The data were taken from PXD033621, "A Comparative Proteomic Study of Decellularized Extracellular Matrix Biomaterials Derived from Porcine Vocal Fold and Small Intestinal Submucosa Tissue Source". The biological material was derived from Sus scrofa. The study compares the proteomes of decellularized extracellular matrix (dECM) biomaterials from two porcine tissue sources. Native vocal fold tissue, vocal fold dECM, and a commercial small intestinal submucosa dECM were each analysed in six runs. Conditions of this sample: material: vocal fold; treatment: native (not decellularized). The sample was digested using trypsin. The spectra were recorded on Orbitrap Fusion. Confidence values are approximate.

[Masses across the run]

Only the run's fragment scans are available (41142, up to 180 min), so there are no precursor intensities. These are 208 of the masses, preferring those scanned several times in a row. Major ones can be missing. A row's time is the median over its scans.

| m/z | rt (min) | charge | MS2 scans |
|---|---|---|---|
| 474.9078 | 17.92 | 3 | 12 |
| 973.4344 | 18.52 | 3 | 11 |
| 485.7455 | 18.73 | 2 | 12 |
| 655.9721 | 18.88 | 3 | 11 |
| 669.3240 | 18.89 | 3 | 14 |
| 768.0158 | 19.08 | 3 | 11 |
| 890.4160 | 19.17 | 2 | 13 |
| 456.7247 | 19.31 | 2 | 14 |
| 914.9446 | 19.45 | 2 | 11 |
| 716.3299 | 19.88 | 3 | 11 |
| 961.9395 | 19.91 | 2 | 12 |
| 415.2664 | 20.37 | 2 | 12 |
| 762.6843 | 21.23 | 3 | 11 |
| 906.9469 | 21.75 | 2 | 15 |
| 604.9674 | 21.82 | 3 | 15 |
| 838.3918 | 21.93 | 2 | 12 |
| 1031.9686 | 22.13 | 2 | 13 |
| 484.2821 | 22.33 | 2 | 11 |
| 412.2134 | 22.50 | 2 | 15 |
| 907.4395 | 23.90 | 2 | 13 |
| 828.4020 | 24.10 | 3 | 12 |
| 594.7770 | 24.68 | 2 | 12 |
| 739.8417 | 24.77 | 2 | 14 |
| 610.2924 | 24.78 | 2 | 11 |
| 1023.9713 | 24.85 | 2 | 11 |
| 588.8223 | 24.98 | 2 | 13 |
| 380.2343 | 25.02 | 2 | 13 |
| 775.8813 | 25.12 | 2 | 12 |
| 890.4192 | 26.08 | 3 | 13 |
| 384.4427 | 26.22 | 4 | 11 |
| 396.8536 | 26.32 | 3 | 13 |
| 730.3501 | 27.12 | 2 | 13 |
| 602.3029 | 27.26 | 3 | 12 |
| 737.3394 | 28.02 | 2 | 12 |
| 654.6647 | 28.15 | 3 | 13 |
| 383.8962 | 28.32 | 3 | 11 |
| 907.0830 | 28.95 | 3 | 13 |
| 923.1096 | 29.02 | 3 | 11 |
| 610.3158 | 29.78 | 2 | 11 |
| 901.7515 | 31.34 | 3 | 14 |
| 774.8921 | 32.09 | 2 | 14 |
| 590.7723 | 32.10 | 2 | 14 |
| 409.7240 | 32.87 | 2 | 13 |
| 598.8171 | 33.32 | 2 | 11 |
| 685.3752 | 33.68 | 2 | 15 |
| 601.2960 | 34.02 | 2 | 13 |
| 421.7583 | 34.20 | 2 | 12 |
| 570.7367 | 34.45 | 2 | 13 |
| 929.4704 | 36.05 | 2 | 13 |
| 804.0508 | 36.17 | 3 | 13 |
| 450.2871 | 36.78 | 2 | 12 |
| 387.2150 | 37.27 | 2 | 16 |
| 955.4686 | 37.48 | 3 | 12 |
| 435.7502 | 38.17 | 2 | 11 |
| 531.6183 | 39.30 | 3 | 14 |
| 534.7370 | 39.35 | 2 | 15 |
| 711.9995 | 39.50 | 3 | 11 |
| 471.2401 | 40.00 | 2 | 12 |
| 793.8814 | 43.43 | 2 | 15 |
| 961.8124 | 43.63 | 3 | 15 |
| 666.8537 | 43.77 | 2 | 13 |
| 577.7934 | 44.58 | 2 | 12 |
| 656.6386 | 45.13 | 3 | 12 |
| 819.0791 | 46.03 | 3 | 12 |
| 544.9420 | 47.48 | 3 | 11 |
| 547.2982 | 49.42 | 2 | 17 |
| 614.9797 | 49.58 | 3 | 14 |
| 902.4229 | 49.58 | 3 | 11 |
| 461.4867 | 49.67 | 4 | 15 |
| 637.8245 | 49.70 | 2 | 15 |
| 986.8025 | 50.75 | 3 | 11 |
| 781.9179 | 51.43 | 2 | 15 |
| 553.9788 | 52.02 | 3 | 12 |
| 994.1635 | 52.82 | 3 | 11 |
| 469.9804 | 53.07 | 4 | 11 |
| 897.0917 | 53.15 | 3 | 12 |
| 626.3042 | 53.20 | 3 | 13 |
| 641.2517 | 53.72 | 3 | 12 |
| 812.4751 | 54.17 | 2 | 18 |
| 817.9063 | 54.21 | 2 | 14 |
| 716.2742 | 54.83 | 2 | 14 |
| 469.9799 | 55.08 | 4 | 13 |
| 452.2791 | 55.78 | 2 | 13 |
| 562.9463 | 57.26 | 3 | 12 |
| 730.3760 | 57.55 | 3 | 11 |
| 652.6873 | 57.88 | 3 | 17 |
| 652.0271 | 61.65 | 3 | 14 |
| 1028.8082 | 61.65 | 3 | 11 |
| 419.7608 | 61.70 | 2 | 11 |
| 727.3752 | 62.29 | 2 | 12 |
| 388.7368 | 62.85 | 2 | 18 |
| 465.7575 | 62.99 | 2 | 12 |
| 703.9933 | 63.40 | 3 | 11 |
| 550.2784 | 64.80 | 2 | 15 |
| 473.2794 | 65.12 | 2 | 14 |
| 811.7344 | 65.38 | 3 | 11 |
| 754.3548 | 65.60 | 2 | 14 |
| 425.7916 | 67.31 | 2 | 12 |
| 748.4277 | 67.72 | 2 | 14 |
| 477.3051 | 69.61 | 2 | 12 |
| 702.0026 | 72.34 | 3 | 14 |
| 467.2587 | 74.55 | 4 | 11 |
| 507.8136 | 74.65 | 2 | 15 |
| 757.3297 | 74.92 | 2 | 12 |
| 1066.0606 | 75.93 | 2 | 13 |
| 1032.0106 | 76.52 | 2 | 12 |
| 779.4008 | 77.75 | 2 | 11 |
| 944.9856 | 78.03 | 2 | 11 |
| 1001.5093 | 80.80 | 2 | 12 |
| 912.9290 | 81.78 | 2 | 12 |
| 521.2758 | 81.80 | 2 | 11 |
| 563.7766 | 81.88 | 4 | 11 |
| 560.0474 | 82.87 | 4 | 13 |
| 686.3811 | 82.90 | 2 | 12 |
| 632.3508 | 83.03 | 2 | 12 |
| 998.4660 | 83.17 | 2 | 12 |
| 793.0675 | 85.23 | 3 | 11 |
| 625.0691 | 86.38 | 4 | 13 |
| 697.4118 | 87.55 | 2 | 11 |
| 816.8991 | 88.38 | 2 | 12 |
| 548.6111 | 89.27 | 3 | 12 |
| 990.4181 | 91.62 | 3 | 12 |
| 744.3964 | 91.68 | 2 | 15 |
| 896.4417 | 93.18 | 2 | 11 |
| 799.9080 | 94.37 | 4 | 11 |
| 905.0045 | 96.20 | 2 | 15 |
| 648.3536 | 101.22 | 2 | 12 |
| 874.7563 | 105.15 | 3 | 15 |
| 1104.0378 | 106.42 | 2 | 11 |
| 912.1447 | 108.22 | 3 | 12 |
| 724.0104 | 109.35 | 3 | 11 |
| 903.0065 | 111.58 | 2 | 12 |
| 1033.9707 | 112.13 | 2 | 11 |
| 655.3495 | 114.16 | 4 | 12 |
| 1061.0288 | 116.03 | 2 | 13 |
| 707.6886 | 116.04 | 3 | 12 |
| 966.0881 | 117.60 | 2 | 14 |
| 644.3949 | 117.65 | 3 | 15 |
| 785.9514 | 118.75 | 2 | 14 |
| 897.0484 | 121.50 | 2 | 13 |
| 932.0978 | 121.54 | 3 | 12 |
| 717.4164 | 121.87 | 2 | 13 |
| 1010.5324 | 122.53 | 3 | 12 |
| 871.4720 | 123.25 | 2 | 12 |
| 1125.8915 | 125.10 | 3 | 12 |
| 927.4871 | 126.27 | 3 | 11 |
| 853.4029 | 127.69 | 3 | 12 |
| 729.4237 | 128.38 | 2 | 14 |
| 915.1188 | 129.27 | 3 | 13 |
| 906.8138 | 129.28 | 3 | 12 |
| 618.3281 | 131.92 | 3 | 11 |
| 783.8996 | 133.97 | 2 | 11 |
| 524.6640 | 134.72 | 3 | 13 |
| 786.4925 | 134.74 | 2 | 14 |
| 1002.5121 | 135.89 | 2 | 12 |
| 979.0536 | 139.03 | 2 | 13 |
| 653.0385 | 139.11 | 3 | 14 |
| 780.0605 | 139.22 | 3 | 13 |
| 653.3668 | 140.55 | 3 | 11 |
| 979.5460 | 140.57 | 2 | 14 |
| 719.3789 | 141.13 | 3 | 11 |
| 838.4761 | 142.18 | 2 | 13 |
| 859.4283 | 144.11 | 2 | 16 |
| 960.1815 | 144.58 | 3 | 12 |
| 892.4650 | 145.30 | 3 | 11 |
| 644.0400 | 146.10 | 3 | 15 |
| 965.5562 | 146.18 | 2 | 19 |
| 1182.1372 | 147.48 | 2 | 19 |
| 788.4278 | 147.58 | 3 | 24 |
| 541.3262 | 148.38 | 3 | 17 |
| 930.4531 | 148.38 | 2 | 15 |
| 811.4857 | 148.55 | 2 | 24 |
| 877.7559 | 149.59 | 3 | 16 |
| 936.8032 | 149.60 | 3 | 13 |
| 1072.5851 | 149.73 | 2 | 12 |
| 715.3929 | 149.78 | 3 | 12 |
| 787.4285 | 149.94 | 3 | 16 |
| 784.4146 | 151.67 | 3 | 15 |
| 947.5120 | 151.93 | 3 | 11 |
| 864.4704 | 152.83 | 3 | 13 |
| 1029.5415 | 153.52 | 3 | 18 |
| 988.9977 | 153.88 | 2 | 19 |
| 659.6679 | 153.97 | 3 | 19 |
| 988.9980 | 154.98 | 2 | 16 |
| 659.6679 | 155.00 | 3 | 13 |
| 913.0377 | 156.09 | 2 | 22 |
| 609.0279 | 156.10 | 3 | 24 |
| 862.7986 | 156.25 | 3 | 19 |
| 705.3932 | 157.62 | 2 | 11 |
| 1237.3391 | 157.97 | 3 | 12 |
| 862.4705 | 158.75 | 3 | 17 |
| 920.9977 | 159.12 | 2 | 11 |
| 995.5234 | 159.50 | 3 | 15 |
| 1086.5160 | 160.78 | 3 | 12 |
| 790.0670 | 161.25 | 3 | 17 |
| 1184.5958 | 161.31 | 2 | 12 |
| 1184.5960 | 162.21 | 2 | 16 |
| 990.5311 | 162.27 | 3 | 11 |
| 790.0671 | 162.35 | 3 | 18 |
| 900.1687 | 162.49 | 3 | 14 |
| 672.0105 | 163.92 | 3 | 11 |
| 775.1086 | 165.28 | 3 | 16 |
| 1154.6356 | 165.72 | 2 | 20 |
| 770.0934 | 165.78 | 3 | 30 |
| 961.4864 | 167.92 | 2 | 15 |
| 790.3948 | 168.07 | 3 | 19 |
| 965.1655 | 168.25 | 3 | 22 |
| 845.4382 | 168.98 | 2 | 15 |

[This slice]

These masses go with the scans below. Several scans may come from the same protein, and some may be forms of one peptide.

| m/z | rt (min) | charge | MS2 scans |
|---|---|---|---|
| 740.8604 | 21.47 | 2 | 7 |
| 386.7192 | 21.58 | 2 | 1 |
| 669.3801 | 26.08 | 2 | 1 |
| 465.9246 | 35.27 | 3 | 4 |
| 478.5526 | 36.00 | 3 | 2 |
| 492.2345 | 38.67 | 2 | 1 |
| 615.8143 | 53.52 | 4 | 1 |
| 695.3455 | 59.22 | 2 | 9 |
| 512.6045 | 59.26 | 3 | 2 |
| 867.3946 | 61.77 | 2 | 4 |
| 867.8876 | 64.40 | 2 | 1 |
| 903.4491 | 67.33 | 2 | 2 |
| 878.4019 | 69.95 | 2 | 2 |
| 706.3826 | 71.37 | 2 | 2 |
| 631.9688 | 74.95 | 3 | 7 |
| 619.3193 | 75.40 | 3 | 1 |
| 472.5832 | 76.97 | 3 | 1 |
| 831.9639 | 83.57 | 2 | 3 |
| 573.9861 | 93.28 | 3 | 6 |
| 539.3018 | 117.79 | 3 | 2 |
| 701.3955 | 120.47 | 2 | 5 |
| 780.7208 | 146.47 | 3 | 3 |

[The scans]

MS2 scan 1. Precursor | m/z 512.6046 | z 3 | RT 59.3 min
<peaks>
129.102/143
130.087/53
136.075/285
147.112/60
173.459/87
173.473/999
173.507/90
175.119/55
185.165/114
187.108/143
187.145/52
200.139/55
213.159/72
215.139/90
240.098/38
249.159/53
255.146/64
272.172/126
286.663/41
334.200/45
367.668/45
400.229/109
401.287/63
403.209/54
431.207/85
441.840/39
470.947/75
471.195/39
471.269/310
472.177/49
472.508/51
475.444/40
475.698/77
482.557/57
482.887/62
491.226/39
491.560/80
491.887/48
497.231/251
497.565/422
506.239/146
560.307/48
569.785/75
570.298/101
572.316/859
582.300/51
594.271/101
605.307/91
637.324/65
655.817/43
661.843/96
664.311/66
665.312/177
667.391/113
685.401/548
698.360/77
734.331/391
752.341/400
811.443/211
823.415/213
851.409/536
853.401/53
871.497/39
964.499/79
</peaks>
First choice: RC[+58.0055]LYASVLTAQPR
Confidence: confident, 99%
Other candidates: none in contention
Source protein: Elongation factor 2 (A0A8D1M3L4)
What each peak is:
mz,ion
136.075,immonium Y
175.119,y1
185.165,internal VL-CO
187.108,internal SV
187.145,internal LT-CO
213.159,internal VL
215.139,internal LT
255.146,y2-NH3
272.172,y2
286.663,y5(2+)
334.200,y6-H2O(2+)
367.668,b6-H2O(2+)
400.229,y3
403.209,a3
431.207,b3
471.269,y4
572.316,y5
594.271,b4
665.312,b5
667.391,y6-H2O
685.401,y6
734.331,b6-H2O
752.341,b6
823.415,a7
851.409,b7
871.497,y8
964.499,b8

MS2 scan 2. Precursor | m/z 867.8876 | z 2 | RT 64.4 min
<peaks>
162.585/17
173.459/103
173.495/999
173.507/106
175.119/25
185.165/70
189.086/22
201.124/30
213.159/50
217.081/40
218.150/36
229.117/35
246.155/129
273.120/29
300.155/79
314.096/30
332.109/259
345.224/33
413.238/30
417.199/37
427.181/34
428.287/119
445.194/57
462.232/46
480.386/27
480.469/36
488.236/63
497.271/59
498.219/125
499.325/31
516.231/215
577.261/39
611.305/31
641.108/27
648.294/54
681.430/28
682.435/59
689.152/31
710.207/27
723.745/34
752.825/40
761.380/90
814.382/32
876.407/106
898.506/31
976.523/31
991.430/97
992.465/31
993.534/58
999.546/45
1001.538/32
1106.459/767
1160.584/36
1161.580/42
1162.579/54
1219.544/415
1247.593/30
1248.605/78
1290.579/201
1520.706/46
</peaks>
First choice: SEDLAIN[+0.9840]DDLADTDAR
Confidence: confident, 99%
Other candidates: none in contention
Source protein: Annexin A1 (ANXA1, P19619)
What each peak is:
mz,ion
175.119,y1
189.086,a2
201.124,internal DL-CO
217.081,b2
229.117,internal DL
246.155,y2
300.155,internal DLA
314.096,b3-H2O
332.109,b3
413.238,internal DLAI
417.199,a4
427.181,b4-H2O
445.194,b4
462.232,y4
488.236,a5
498.219,b5-H2O
516.231,b5
577.261,y5
611.305,b6-H2O
648.294,y6
761.380,y7
876.407,y8
991.430,y9
1106.459,y10
1219.544,y11
1290.579,y12

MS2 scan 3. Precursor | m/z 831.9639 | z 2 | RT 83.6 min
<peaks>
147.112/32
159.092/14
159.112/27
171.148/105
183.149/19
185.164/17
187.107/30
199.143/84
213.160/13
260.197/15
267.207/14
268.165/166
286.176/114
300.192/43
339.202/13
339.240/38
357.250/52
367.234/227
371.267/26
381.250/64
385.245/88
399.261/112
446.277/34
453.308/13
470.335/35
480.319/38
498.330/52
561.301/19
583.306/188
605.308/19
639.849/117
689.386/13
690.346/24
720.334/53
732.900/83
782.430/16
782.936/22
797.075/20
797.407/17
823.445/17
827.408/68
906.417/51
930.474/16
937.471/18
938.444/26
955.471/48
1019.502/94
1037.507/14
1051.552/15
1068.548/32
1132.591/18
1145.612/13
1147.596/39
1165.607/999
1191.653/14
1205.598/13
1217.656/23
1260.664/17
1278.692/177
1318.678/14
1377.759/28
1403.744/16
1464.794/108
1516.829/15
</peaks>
First choice: VVSVLPIQHEDWLK
Confidence: confident, 99%
Other candidates: none in contention
Source protein: IgG heavy chain (IGHG, L8B0R9)
What each peak is:
mz,ion
147.112,y1
159.092,immonium W
159.112,internal VS-CO
171.148,a2
185.164,internal VL-CO
187.107,internal VS
199.143,b2
213.160,internal VL
260.197,y2
268.165,b3-H2O
286.176,b3
300.192,internal SVL
339.202,internal PIQ
357.250,a4
367.234,b4-H2O
385.245,b4
399.261,internal VSVL
446.277,y3
470.335,a5
480.319,b5-H2O
498.330,b5
561.301,y4
583.306,y9(2+)
605.308,internal PIQHE
639.849,y10(2+)
689.386,y11(2+)
690.346,y5
720.334,internal PIQHED
732.900,y12(2+)
782.430,y13(2+)
782.936,y13(2+)+i
823.445,precursor-NH3(2+)
827.408,y6
937.471,y7-H2O
938.444,y7-NH3
955.471,y7
1068.548,y8
1147.596,y9-H2O
1165.607,y9
1217.656,b11
1260.664,y10-H2O
1278.692,y10
1377.759,y11
1403.744,b12
1464.794,y12
1516.829,b13

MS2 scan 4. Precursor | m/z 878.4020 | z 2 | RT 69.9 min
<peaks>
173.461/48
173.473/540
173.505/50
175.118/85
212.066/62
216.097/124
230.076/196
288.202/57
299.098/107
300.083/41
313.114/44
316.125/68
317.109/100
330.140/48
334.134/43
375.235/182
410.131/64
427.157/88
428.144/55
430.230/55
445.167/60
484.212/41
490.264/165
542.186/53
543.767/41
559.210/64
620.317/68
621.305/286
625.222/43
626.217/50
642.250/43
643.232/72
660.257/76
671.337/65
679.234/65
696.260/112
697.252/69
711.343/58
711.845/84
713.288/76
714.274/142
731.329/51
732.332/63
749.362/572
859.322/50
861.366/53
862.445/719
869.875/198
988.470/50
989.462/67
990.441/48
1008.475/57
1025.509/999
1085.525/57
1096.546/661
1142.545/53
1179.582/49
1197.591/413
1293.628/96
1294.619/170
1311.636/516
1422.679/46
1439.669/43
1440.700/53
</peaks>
First choice: DNSENTAYLQMNSLR
Confidence: fairly confident, 90%
Other candidates: none in contention
Source protein: a variant or close relative of IgG heavy chain (IGHG, L8B0R9)
What each peak is:
mz,ion
175.118,y1
212.066,b2-H2O
230.076,b2
288.202,y2
299.098,b3-H2O
300.083,b3-NH3
317.109,b3
375.235,y3
428.144,b4-H2O
445.167,internal NSEN
542.186,b5-H2O
620.317,y5
643.232,b6-H2O
711.343,y12-H2O(2+)
711.845,y12-H2O(2+)+i
714.274,b7-H2O
1179.582,y10-NH3
1293.628,y11-NH3

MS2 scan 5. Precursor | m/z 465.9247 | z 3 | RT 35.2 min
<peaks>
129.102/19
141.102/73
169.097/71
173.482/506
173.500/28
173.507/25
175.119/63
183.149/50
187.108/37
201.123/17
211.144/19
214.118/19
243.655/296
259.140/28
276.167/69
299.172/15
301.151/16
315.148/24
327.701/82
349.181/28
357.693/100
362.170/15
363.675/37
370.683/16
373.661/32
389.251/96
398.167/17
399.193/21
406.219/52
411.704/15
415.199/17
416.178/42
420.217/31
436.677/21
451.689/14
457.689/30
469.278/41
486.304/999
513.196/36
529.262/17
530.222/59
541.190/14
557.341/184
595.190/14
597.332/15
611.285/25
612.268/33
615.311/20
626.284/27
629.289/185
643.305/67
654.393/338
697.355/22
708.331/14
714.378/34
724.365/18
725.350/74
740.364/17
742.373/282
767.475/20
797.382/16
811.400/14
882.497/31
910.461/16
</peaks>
First choice: VNNK[+58.0055]DLPAPITR
Confidence: leaning, 70%
Other candidates: something unlisted [doubtful, 30%]
Source protein: IgG heavy chain (IGHG, L8B0R9), if the peptide is right
What each peak is:
mz,ion
141.102,internal PA-CO
169.097,internal PA
175.119,y1
183.149,internal LP-CO
211.144,internal LP
214.118,b2
243.655,y4(2+)
259.140,y2-NH3
276.167,y2
301.151,internal NK[+58.0055]
315.148,b5(2+)
327.701,y6(2+)
389.251,y3
411.704,b7-NH3(2+)
416.178,internal NK[+58.0055]D
420.217,b7(2+)
469.278,y4-NH3
486.304,y4
529.262,internal NK[+58.0055]DL
530.222,internal NNK[+58.0055]D
557.341,y5
612.268,b5-NH3
629.289,b5
654.393,y6
714.378,a6
724.365,b6-H2O
725.350,b6-NH3
742.373,b6
767.475,y7
882.497,y8
910.461,b8

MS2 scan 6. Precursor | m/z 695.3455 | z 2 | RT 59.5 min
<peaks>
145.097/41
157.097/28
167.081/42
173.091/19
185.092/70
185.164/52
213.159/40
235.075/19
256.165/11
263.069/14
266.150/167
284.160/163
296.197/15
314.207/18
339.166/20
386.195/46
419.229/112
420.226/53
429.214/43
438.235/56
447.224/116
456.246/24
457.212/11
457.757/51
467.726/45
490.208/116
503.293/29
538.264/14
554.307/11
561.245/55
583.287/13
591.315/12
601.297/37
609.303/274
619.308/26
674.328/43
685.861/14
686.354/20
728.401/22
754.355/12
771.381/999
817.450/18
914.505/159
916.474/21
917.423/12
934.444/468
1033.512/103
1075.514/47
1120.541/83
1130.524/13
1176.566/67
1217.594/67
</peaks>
First choice: TAPSVYPLAPC[+58.0055]GR
Confidence: confident, 99%
Other candidates: none in contention
Source protein: IgG heavy chain (IGHG, L8B0R9)
What each peak is:
mz,ion
145.097,a2
157.097,internal PS-CO
167.081,internal PS-H2O
173.091,b2
185.092,internal PS
266.150,internal PSV-H2O
284.160,internal PSV
339.166,b4-H2O
386.195,y7(2+)
438.235,b5-H2O
447.224,internal PSVY
456.246,b5
467.726,y8(2+)
490.208,y4
561.245,y5
591.315,a6
601.297,b6-H2O
609.303,y11(2+)
619.308,b6
674.328,y6
754.355,y7-NH3
771.381,y7
917.423,y8-NH3
934.444,y8
1033.512,y9
1120.541,y10
1217.594,y11

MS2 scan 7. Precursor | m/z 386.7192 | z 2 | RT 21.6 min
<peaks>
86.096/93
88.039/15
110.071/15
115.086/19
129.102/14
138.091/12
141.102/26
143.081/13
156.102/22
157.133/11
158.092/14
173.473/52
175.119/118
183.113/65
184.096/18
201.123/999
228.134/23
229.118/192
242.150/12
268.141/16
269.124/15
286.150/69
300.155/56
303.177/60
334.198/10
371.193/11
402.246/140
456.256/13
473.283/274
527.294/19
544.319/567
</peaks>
First choice: DLAAVQR
Confidence: confident, 99%
Other candidates: none in contention
Source protein: Transgelin (TAGLN, A0A8D0K2G7)
What each peak is:
mz,ion
86.096,immonium L/I
88.039,a1
115.086,internal AA-CO
143.081,internal AA
158.092,y1-NH3
175.119,y1
201.123,a2
228.134,internal VQ
229.118,b2
242.150,internal AAV
286.150,y2-NH3
300.155,b3
303.177,y2
371.193,b4
402.246,y3
456.256,y4-NH3
473.283,y4
527.294,y5-NH3
544.319,y5

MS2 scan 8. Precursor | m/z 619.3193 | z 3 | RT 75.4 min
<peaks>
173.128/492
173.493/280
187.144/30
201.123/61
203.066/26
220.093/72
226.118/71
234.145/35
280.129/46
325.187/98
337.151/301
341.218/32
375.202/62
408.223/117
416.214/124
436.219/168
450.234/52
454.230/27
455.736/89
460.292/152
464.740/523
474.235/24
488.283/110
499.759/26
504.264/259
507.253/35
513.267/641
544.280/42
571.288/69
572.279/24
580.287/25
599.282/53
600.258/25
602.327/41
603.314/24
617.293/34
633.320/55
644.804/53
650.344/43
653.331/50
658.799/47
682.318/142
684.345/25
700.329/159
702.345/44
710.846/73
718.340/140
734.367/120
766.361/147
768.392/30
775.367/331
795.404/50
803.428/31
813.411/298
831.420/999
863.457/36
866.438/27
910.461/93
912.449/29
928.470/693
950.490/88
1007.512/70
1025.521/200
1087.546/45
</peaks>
First choice: EPQVYTLPPPTEELSR
Confidence: confident, 99%
Other candidates: none in contention
Source protein: a variant or close relative of IgG heavy chain (IGHG, L8B0R9)
What each peak is:
mz,ion
173.128,internal LS-CO
201.123,internal LS
226.118,internal PQ
325.187,internal PQV
337.151,b3-H2O
416.214,y7(2+)
436.219,b4-H2O
454.230,b4
455.736,y8-H2O(2+)
464.740,y8(2+)
504.264,y9-H2O(2+)
513.267,y9(2+)
599.282,b5-H2O
617.293,b5
633.320,y5
700.329,b6-H2O
718.340,b6
734.367,y6
803.428,a7
813.411,b7-H2O
831.420,b7
910.461,b8-H2O
928.470,b8
1007.512,b9-H2O
1025.521,b9

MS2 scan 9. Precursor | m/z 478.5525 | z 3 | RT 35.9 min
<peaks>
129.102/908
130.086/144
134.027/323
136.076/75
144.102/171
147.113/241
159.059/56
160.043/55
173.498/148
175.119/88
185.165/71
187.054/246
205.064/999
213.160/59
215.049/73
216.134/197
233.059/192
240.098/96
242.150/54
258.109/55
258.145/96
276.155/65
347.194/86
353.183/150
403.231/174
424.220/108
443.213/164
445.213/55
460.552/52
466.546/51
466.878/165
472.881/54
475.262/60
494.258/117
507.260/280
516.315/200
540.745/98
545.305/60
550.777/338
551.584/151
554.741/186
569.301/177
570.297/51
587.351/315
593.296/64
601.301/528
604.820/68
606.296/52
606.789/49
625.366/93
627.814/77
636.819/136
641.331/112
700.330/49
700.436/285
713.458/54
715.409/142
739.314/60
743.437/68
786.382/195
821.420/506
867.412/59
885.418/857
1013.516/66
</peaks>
First choice: C[+58.0055]ATSKPM[+15.9949]FFAEK
Confidence: confident, 99%
Other candidates: none in contention
Source protein: Annexin A1 (ANXA1, P19619)
What each peak is:
mz,ion
129.102,y1-H2O
130.086,y1-NH3
134.027,a1
147.113,y1
205.064,a2
215.049,b2-H2O
216.134,internal SK
233.059,b2
258.145,y2-H2O
276.155,y2
347.194,y3
443.213,y7(2+)
472.881,precursor-NH3(3+)
475.262,y8-CH4SO(2+)
494.258,y4
507.260,y8(2+)
550.777,y9(2+)
569.301,y10-CH4SO(2+)
601.301,y10(2+)
604.820,y11-CH4SO(2+)
627.814,y11-H2O(2+)
636.819,y11(2+)
641.331,y5
739.314,internal PM[+15.9949]FFAE
821.420,y7-CH4SO
867.412,y7-H2O
885.418,y7
1013.516,y8

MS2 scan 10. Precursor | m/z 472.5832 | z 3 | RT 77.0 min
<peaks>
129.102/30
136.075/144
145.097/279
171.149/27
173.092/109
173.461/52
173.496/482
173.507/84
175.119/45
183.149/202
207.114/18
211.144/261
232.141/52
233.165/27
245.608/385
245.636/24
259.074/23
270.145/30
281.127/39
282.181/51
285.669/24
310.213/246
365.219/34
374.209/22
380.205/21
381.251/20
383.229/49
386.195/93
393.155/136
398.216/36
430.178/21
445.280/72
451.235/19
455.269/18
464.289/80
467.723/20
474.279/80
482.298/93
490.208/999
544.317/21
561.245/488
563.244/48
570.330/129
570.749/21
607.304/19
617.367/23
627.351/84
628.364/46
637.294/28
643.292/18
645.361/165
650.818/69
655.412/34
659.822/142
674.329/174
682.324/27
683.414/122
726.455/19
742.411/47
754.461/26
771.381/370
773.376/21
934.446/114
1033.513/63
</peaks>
First choice: TAPLVYPLAPC[+58.0055]GR
Confidence: confident, 99%
Other candidates: none in contention
Source protein: a variant or close relative of IgG heavy chain (IGHG, L8B0R9)
What each peak is:
mz,ion
136.075,immonium Y
145.097,a2
173.092,b2
175.119,y1
183.149,internal PL-CO
211.144,internal PL
232.141,y2
245.608,y4(2+)
259.074,internal PC[+58.0055]
270.145,b3
281.127,y5(2+)
282.181,internal APL
310.213,internal PLV
365.219,b4-H2O
374.209,internal YPL
381.251,internal APLV
383.229,b4
386.195,y7(2+)
393.155,y3
464.289,b5-H2O
467.723,y8(2+)
482.298,b5
490.208,y4
561.245,y5
570.330,internal PLVYP
617.367,a6
627.351,b6-H2O
645.361,b6
674.329,y6
683.414,internal PLVYPL
742.411,b7
771.381,y7
934.446,y8
1033.513,y9

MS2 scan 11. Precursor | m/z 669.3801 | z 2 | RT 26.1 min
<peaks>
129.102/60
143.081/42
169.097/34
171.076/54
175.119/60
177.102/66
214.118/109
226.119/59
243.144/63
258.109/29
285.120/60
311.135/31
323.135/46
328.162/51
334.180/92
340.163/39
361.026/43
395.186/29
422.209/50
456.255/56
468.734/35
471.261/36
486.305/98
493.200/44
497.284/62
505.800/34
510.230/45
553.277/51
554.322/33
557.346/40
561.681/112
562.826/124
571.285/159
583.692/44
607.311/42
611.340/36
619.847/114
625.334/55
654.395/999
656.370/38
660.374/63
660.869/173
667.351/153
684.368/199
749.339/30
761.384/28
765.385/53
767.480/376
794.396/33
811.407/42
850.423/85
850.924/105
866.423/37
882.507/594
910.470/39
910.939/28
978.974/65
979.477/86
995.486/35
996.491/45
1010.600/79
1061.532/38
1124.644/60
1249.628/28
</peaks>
First choice: VNNKDLPAPITR
Confidence: confident, 99%
Other candidates: none in contention
Source protein: IgG heavy chain (IGHG, L8B0R9)
What each peak is:
mz,ion
169.097,internal PA
175.119,y1
214.118,b2
243.144,internal NK
311.135,b3-NH3
328.162,b3
456.255,b4
486.305,y4
505.800,y9(2+)
553.277,b5-H2O
557.346,y5
562.826,y10(2+)
571.285,b5
611.340,y11-NH3(2+)
619.847,y11(2+)
654.395,y6
656.370,a6
660.374,precursor-H2O(2+)
660.869,precursor-NH3(2+)
684.368,b6
767.480,y7
882.507,y8
1010.600,y9
1124.644,y10

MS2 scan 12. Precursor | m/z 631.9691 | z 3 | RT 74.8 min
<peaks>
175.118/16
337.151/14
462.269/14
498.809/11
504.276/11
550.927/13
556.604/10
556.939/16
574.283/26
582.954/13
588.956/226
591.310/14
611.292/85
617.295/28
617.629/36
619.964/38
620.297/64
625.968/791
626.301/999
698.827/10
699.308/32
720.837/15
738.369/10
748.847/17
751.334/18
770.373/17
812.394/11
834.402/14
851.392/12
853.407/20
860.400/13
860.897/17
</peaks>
First choice: EPQVYTLPPPTEELSR, carrying a calcium ion in place of two protons (+37.947 Da) at an undetermined site
Confidence: doubtful, 35%
Other candidates: something unlisted [leaning, 65%]
Source protein: a variant or close relative of IgG heavy chain (IGHG, L8B0R9), if the peptide is right
What each peak is:
mz,ion
175.118,y1
337.151,b3-H2O
504.276,y4
556.604,y14(3+)
556.939,y14(3+)+i
588.956,y15(3+)
617.295,b5
625.968,precursor-H2O(3+)
626.301,precursor-NH3(3+)
720.837,y12(2+)
770.373,y13(2+)
834.402,y14(2+)

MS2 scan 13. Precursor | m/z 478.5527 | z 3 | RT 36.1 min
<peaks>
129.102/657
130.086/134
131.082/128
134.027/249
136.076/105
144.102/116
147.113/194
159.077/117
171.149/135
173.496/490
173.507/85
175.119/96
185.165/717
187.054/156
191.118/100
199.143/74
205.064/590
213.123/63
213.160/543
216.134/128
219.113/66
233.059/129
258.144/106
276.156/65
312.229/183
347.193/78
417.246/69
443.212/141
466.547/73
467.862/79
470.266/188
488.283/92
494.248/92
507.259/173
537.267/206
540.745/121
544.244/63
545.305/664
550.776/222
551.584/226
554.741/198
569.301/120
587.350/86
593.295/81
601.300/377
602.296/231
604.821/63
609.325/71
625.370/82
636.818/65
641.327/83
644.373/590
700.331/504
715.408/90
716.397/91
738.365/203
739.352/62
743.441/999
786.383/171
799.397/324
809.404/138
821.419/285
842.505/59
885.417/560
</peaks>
The same precursor as scan 9 and at about the same time. Shared peaks include scan 9's y3, y5, y7, y7(2+), y8(2+), y9(2+), y10(2+) and y11(2+).
First choice: C[+58.0055]ATSKPM[+15.9949]FFAEK
Confidence: confident, 99%
Other candidates: none in contention
Source protein: Annexin A1 (ANXA1, P19619)
What each peak is:
mz,ion
129.102,y1-H2O
130.086,y1-NH3
134.027,a1
147.113,y1
205.064,a2
233.059,b2
258.144,y2-H2O
276.156,y2
347.193,y3
443.212,y7(2+)
507.259,y8(2+)
550.776,y9(2+)
569.301,y10-CH4SO(2+)
601.300,y10(2+)
604.821,y11-CH4SO(2+)
636.818,y11(2+)
641.327,y5
821.419,y7-CH4SO
885.417,y7

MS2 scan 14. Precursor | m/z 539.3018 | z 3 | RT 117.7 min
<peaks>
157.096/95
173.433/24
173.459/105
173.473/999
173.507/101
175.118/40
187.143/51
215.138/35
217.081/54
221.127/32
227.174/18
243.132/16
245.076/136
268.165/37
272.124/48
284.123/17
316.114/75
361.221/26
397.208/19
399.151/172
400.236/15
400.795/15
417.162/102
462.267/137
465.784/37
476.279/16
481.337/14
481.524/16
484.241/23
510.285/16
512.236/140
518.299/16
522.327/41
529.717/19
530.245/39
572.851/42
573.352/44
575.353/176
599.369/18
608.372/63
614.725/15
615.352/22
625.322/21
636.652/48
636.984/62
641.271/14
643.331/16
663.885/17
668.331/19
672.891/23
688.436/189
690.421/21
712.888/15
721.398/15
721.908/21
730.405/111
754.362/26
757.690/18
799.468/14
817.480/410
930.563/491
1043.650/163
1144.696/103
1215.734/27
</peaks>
First choice: GVDEATIIEILTK[+58.0055]R
Confidence: leaning, 75%
Other candidates: something unlisted [doubtful, 25%]
Source protein: a variant or close relative of Annexin A1 (ANXA1, P19619), if the peptide is right
What each peak is:
mz,ion
157.096,b2
175.118,y1
187.143,internal TI-CO
215.138,internal TI
217.081,internal DE-CO
227.174,internal II
243.132,internal IE
245.076,internal DE
272.124,b3
316.114,internal DEA
361.221,y2
400.236,y6-H2O(2+)
417.162,internal DEAT
462.267,y3
465.784,y7(2+)
522.327,y8(2+)
572.851,y9(2+)
573.352,y9(2+)+i
575.353,y4
599.369,y10-H2O(2+)
608.372,y10(2+)
663.885,y11-H2O(2+)
668.331,b7-H2O
672.891,y11(2+)
688.436,y5
712.888,b13-NH3(2+)
721.398,b13(2+)
730.405,y12(2+)
799.468,y6-H2O
817.480,y6
930.563,y7
1043.650,y8
1144.696,y9
1215.734,y10

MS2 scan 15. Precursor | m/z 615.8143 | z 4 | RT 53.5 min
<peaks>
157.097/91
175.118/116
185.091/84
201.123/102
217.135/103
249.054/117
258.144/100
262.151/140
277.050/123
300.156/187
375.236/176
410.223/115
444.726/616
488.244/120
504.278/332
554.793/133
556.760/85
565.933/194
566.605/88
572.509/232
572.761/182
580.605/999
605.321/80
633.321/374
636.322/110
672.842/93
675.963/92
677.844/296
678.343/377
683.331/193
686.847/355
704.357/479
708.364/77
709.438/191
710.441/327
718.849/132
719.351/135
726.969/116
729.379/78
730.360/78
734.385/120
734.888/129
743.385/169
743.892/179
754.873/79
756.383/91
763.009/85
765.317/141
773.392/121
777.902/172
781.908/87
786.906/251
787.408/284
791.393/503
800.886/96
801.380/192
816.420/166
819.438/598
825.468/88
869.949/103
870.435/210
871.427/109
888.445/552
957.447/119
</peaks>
First choice: AK[+58.0055]GPSREPQVYTLSPSAEELSR
Confidence: leaning, 70%
Other candidates: something unlisted [doubtful, 30%]
Source protein: IgG heavy chain (IGHG, L8B0R9), if the peptide is right
What each peak is:
mz,ion
157.097,internal PS-CO
175.118,y1
185.091,internal PS
201.123,internal LS
258.144,b2
262.151,y2
375.236,y3
444.726,y8(2+)
488.244,y9(2+)
504.278,y4
554.793,b10(2+)
633.321,y5
636.322,b11(2+)
677.844,b12-H2O(2+)
678.343,b12-NH3(2+)
686.847,b12(2+)
704.357,y6
734.385,b13-H2O(2+)
734.888,b13-H2O(2+)+i
743.385,b13(2+)
743.892,b13(2+)+i
777.902,b14-H2O(2+)
786.906,b14(2+)
787.408,b14(2+)+i
791.393,y7
869.949,b16-H2O(2+)
870.435,y8-H2O
871.427,y8-NH3
888.445,y8

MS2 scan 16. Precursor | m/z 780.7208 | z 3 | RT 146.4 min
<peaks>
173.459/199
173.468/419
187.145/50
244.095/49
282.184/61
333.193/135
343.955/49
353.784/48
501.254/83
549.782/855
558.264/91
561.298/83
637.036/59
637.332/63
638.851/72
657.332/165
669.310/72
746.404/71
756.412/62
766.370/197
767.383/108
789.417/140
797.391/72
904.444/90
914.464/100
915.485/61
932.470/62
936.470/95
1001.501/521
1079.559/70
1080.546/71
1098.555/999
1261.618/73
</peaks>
First choice: VSITC[+58.0055]LVTGFYPPDIDVEWK
Confidence: fairly confident, 90%
Other candidates: none in contention
Source protein: IgG heavy chain (IGHG, L8B0R9)
What each peak is:
mz,ion
282.184,b3-H2O
333.193,y2
501.254,y8(2+)
549.782,y9(2+)
561.298,y4
657.332,b6-H2O
669.310,internal PDIDVE
756.412,b7-H2O
789.417,y6
904.444,y7
914.464,b9-H2O
932.470,b9
1001.501,y8
1079.559,b10
1080.546,y9-H2O
1098.555,y9
1261.618,y10

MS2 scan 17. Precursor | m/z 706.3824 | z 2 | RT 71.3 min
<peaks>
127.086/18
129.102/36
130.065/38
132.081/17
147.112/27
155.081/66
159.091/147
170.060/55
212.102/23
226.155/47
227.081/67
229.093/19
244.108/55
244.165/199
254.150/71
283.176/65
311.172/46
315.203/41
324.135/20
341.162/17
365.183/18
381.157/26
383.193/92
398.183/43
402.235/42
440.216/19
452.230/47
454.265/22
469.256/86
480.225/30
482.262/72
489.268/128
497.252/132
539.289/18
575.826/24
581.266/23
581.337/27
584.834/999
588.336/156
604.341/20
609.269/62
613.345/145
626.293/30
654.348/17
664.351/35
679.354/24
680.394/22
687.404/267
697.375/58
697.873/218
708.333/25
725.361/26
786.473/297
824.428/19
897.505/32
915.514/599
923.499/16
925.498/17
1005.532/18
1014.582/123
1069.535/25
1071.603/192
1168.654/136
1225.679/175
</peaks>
First choice: WGPGVEVVVSSAPK
Confidence: confident, 99%
Other candidates: none in contention
Source protein: a variant or close relative of IgG heavy chain (IGHG, L8B0R9)
What each peak is:
mz,ion
127.086,internal GP-CO
129.102,y1-H2O
147.112,y1
155.081,internal GP
159.091,immonium W
212.102,internal GPG
226.155,y2-H2O
244.108,b2
244.165,y2
254.150,internal PGV
311.172,internal GPGV
315.203,y3
341.162,b3
383.193,internal PGVE
398.183,b4
402.235,y4
469.256,a5
482.262,internal PGVEV
489.268,y5
497.252,b5
575.826,y12-H2O(2+)
584.834,y12(2+)
588.336,y6
604.341,y13-H2O(2+)
613.345,y13(2+)
626.293,b6
687.404,y7
697.375,precursor-H2O(2+)
697.873,precursor-NH3(2+)
725.361,b7
786.473,y8
824.428,b8
897.505,y9-H2O
915.514,y9
923.499,b9
1014.582,y10
1071.603,y11
1168.654,y12
1225.679,y13

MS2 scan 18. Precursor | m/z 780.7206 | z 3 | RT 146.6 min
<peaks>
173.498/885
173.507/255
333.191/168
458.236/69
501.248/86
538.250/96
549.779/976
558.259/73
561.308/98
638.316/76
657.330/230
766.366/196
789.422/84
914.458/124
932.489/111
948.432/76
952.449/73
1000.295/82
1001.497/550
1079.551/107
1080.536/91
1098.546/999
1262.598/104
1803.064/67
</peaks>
Same precursor as scan 16 and at about the same time. The peaks in common include that scan's b10, y2, y4, y6, y8, y8(2+), y9 and y9(2+).
First choice: VSITC[+58.0055]LVTGFYPPDIDVEWK
Confidence: fairly confident, 90%
Other candidates: none in contention
Source protein: IgG heavy chain (IGHG, L8B0R9)
What each peak is:
mz,ion
333.191,y2
501.248,y8(2+)
538.250,internal PPDID
549.779,y9(2+)
561.308,y4
657.330,b6-H2O
789.422,y6
914.458,b9-H2O
932.489,b9
1001.497,y8
1079.551,b10
1080.536,y9-H2O
1098.546,y9

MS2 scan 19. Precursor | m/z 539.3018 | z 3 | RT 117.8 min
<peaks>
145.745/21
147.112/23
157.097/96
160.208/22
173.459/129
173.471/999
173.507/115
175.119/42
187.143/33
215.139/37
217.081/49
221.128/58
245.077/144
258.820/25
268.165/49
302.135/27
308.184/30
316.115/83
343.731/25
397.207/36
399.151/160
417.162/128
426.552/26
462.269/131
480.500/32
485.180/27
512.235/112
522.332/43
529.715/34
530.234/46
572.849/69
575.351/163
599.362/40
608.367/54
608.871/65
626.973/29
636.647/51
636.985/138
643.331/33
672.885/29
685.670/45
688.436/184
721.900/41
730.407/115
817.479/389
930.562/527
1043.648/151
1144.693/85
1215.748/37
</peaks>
First choice: GVDEATIIEILTK[+58.0055]R
Confidence: leaning, 75%
Other candidates: something unlisted [doubtful, 25%]
Source protein: a variant or close relative of Annexin A1 (ANXA1, P19619), if the peptide is right
What each peak is:
mz,ion
157.097,b2
175.119,y1
187.143,internal TI-CO
215.139,internal TI
217.081,internal DE-CO
245.077,internal DE
302.135,internal EAT
316.115,internal DEA
417.162,internal DEAT
462.269,y3
522.332,y8(2+)
572.849,y9(2+)
575.351,y4
599.362,y10-H2O(2+)
608.367,y10(2+)
608.871,y10(2+)+i
672.885,y11(2+)
688.436,y5
721.900,y12-NH3(2+)
730.407,y12(2+)
817.479,y6
930.562,y7
1043.648,y8
1144.693,y9
1215.748,y10

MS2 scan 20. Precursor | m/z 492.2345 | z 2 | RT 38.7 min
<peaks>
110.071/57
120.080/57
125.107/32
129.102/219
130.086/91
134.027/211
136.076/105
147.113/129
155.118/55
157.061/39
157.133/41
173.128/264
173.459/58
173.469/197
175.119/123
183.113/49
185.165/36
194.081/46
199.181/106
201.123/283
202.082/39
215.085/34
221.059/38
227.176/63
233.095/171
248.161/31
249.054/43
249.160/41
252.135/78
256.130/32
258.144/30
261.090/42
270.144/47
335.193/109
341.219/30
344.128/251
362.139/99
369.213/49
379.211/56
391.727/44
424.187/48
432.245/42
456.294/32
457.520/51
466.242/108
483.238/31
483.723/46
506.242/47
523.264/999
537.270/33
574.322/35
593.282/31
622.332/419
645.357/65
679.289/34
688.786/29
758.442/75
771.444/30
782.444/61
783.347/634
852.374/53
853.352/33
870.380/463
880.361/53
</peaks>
First choice: LSC[+58.0055]VGSGFR
Confidence: confident, 99%
Other candidates: none in contention
Source protein: a variant or close relative of IgG heavy chain (IGHG, L8B0R9)
What each peak is:
mz,ion
120.080,immonium F
173.128,a2
175.119,y1
183.113,b2-H2O
201.123,b2
202.082,internal GSG
221.059,internal SC[+58.0055]-CO
233.095,internal C[+58.0055]V-CO
249.054,internal SC[+58.0055]
261.090,internal C[+58.0055]V
344.128,b3-H2O
362.139,b3
379.211,y3
466.242,y4
483.723,precursor-NH3(2+)
506.242,y5-NH3
523.264,y5
622.332,y6
783.347,y7
852.374,y8-H2O
853.352,y8-NH3
870.380,y8

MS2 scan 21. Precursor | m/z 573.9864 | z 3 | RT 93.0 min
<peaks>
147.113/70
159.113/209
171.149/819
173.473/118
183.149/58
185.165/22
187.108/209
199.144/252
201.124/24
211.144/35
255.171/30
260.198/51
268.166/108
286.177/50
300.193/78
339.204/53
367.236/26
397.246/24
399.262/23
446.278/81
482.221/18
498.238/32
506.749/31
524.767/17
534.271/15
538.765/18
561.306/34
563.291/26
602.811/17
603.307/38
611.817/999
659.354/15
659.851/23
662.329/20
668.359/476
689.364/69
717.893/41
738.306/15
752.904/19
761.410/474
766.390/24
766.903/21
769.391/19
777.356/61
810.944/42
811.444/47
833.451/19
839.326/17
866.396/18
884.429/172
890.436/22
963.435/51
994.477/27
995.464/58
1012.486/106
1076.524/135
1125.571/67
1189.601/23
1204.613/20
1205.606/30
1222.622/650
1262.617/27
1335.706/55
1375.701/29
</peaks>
Relative to scan 3, the neutral mass is about 57.02 Da heavier. Recurring here: scan 3's b2 and b3. Shifted by that mass, divided by the ion's charge: scan 3's y6 to 884.429 (y7 here), y7 to 1012.486 (y8 here), y8 to 1125.571 (y9 here), y9 to 1222.622 (y10 here), y9(2+) to 611.817 (y10(2+) here).
First choice: VVSVLPIQHEDWLKG
Confidence: confident, 99%
Other candidates: none in contention
Source protein: IgG heavy chain (IGHG, L8B0R9)
What each peak is:
mz,ion
159.113,y3(2+)
171.149,a2
183.149,internal LP-CO
187.108,y2-NH3
199.144,b2
211.144,internal LP
268.166,b3-H2O
286.177,b3
300.193,y3-NH3
339.204,internal PIQ
367.236,b4-H2O
397.246,internal SVLP
399.262,internal VSVL
498.238,y8-NH3(2+)
506.749,y8(2+)
563.291,y9(2+)
602.811,y10-H2O(2+)
603.307,y10-NH3(2+)
611.817,y10(2+)
659.354,y11-H2O(2+)
659.851,y11-NH3(2+)
668.359,y11(2+)
717.893,y12(2+)
761.410,y13(2+)
810.944,y14(2+)
811.444,y14(2+)+i
884.429,y7
994.477,y8-H2O
995.464,y8-NH3
1012.486,y8
1125.571,y9
1204.613,y10-H2O
1205.606,y10-NH3
1222.622,y10
1335.706,y11

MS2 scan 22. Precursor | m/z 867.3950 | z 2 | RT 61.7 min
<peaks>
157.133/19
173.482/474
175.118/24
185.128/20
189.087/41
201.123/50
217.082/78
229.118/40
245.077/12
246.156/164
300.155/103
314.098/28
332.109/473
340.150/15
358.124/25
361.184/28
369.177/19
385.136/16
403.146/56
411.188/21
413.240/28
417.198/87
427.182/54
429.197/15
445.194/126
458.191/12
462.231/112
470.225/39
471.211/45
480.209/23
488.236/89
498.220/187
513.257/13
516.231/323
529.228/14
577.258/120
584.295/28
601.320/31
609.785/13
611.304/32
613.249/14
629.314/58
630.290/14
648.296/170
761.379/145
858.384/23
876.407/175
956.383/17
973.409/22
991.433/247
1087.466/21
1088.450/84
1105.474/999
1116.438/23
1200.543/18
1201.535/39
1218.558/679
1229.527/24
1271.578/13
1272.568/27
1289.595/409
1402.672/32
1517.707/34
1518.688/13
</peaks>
Against scan 2, this peptide measures about 0.99 Da lighter. Shared peaks include scan 2's y1, y2, y4, y5, y6, y7, y8 and y9. Shifted by that mass: that scan's y10 to 1105.474, y11 to 1218.558, y12 to 1289.595.
First choice: SEDLAINDDLADTDAR
Confidence: confident, 99%
Other candidates: none in contention
Source protein: Annexin A1 (ANXA1, P19619)
What each peak is:
mz,ion
157.133,internal LA-CO
175.118,y1
185.128,internal LA
189.087,a2
201.123,internal DL-CO
217.082,b2
229.118,internal DL
245.077,internal ED
246.156,y2
300.155,internal DLA
314.098,b3-H2O
332.109,b3
361.184,y3
403.146,internal ADTD
413.240,internal DLAI
417.198,a4
427.182,b4-H2O
429.197,internal EDLA
445.194,b4
458.191,internal INDD
462.231,y4
488.236,a5
498.220,b5-H2O
516.231,b5
577.258,y5
601.320,a6
609.785,y11(2+)
611.304,b6-H2O
629.314,b6
630.290,y6-H2O
648.296,y6
761.379,y7
858.384,b8
876.407,y8
956.383,b9-NH3
973.409,b9
991.433,y9
1087.466,y10-H2O
1088.450,y10-NH3
1105.474,y10
1200.543,y11-H2O
1201.535,y11-NH3
1218.558,y11
1271.578,y12-H2O
1272.568,b12
1289.595,y12
1402.672,y13
1517.707,y14

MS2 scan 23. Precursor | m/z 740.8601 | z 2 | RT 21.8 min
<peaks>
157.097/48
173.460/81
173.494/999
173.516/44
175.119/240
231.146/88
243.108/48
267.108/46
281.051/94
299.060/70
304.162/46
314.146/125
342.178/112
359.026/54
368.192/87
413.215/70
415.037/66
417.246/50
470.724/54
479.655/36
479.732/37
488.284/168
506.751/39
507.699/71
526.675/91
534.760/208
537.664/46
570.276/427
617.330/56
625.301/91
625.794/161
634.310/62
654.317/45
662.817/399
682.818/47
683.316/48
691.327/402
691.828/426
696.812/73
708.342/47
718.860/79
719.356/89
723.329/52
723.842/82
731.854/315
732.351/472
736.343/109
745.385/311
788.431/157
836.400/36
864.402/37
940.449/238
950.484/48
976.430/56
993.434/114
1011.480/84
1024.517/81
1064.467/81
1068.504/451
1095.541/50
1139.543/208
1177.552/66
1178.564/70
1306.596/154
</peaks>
First choice: unidentified

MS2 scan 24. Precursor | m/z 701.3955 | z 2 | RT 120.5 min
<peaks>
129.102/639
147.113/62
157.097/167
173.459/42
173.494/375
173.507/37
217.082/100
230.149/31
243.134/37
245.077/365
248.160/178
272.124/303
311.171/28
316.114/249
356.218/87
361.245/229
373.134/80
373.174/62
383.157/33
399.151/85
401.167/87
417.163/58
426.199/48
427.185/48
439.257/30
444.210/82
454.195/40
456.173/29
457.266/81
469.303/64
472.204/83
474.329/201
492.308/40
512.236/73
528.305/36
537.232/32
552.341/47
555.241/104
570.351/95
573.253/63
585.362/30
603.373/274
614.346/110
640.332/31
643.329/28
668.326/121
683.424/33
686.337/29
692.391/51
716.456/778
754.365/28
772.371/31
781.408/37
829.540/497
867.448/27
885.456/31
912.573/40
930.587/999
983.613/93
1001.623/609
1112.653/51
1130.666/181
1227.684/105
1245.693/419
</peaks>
First choice: GVDEATIIEILTK
Confidence: confident, 99%
Other candidates: none in contention
Source protein: a variant or close relative of Annexin A1 (ANXA1, P19619)
What each peak is:
mz,ion
129.102,a2
147.113,y1
157.097,b2
217.082,internal DE-CO
230.149,y2-H2O
243.134,internal IE
245.077,internal DE
248.160,y2
272.124,b3
316.114,internal DEA
356.218,internal IIE
361.245,y3
373.174,a4
383.157,b4-H2O
401.167,b4
417.163,internal DEAT
444.210,a5
454.195,b5-H2O
457.266,internal TIIE
469.303,internal IIEI
472.204,b5
474.329,y4
492.308,y9-H2O(2+)
555.241,b6-H2O
573.253,b6
585.362,y5-H2O
603.373,y5
614.346,y11-H2O(2+)
668.326,b7-H2O
686.337,b7
692.391,precursor-H2O(2+)
716.456,y6
781.408,b8-H2O
829.540,y7
912.573,y8-H2O
930.587,y8
983.613,y9-H2O
1001.623,y9
1112.653,y10-H2O
1130.666,y10
1227.684,y11-H2O
1245.693,y11

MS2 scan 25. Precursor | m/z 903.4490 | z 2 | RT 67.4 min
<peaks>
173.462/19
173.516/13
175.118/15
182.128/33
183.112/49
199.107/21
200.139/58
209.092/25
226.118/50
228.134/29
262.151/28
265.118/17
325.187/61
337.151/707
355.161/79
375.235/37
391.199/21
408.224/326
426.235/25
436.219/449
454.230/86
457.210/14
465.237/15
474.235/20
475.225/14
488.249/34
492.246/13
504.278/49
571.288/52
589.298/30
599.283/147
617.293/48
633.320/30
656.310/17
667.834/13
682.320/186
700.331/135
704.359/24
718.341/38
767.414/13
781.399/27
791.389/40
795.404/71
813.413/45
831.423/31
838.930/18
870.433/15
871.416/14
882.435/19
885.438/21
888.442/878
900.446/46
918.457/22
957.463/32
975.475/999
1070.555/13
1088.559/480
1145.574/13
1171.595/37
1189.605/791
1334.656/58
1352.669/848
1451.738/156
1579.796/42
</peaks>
First choice: EPQVYTLSPSAEELSR
Confidence: confident, 99%
Other candidates: none in contention
Source protein: IgG heavy chain (IGHG, L8B0R9)
What each peak is:
mz,ion
175.118,y1
199.107,a2
200.139,internal QV-CO
209.092,b2-H2O
226.118,internal PQ
228.134,internal QV
262.151,y2
265.118,internal YT
325.187,internal PQV
337.151,b3-H2O
355.161,b3
375.235,y3
391.199,internal QVY
426.235,a4
436.219,b4-H2O
454.230,b4
465.237,internal YTLS
488.249,internal PQVY
492.246,internal QVYT
504.278,y4
589.298,a5
599.283,b5-H2O
617.293,b5
633.320,y5
667.834,y12-H2O(2+)
700.331,b6-H2O
704.359,y6
718.341,b6
781.399,y14-H2O(2+)
791.389,y7
813.413,b7-H2O
831.423,b7
838.930,y15(2+)
870.433,y8-H2O
871.416,y8-NH3
888.442,y8
900.446,b8-H2O
918.457,b8
957.463,y9-H2O
975.475,y9
1070.555,y10-H2O
1088.559,y10
1171.595,y11-H2O
1189.605,y11
1334.656,y12-H2O
1352.669,y12
1451.738,y13
1579.796,y14

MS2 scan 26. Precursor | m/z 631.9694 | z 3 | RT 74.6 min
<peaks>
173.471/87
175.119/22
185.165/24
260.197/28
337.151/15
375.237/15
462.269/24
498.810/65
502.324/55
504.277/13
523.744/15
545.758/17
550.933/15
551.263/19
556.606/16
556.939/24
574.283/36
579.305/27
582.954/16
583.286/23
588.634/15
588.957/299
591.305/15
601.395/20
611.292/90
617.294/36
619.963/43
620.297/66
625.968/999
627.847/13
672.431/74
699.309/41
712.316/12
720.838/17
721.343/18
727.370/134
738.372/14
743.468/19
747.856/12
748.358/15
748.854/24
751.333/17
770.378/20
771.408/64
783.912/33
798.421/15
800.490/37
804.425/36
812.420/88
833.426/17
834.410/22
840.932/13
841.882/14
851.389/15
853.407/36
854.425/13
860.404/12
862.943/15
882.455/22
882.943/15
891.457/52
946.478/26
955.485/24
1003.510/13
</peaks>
First choice: EPQVYTLPPPTEELSR plus a calcium ion in place of two protons (+37.947 Da), site not determined
Confidence: doubtful, 35%
Other candidates: something unlisted [leaning, 65%]
Source protein: a variant or close relative of IgG heavy chain (IGHG, L8B0R9), if the peptide is right
What each peak is:
mz,ion
175.119,y1
337.151,b3-H2O
375.237,y3
504.277,y4
556.606,y14(3+)
556.939,y14(3+)+i
588.957,y15(3+)
617.294,b5
625.968,precursor-H2O(3+)
712.316,y12-NH3(2+)
720.838,y12(2+)
721.343,y12(2+)+i
770.378,y13(2+)
834.410,y14(2+)
882.943,y15(2+)

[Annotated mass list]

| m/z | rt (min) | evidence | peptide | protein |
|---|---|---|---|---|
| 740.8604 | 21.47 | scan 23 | unknown | - |
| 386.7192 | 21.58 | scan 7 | DLAAVQR | TAGLN |
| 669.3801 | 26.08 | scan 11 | VNNKDLPAPITR | IGHG |
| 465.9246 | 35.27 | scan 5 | VNNK[+58.0055]DLPAPITR (uncertain) | IGHG, if the peptide is right |
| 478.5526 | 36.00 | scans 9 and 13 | C[+58.0055]ATSKPM[+15.9949]FFAEK | ANXA1 |
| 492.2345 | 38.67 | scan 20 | LSC[+58.0055]VGSGFR | a variant or close relative of IGHG |
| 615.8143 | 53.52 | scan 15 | AK[+58.0055]GPSREPQVYTLSPSAEELSR (uncertain) | IGHG, if the peptide is right |
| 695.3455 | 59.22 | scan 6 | TAPSVYPLAPC[+58.0055]GR | IGHG |
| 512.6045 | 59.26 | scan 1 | RC[+58.0055]LYASVLTAQPR | Elongation factor 2 (A0A8D1M3L4) |
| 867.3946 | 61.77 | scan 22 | SEDLAINDDLADTDAR | ANXA1 |
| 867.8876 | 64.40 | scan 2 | SEDLAIN[+0.9840]DDLADTDAR | ANXA1 |
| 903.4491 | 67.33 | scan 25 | EPQVYTLSPSAEELSR | IGHG |
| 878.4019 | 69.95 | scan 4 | DNSENTAYLQMNSLR | a variant or close relative of IGHG |
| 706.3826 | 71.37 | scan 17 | WGPGVEVVVSSAPK | a variant or close relative of IGHG |
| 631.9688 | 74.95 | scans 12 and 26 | EPQVYTLPPPTEELSR + a calcium ion in place of two protons (+37.947 Da) (site open) (only a guess) | a variant or close relative of IGHG, if the peptide is right |
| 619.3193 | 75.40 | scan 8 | EPQVYTLPPPTEELSR | a variant or close relative of IGHG |
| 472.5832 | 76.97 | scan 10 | TAPLVYPLAPC[+58.0055]GR | a variant or close relative of IGHG |
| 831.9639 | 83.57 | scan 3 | VVSVLPIQHEDWLK | IGHG |
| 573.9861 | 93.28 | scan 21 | VVSVLPIQHEDWLKG | IGHG |
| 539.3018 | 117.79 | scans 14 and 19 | GVDEATIIEILTK[+58.0055]R (uncertain) | a variant or close relative of ANXA1, if the peptide is right |
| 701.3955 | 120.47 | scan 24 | GVDEATIIEILTK | a variant or close relative of ANXA1 |
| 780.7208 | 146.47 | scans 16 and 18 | VSITC[+58.0055]LVTGFYPPDIDVEWK | IGHG |

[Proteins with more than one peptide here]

- Scans 2, 9, 13, 22 and 24: 3 peptides of Annexin A1 (ANXA1, P19619) or of its close relatives. Scans 14 and 19 may belong here too.
- Scans 3, 4, 6, 8, 10, 11, 16, 17, 18, 20, 21 and 25: 11 peptides of IgG heavy chain (IGHG, L8B0R9) or of its close relatives. Scans 5, 12, 15 and 26 may belong here too.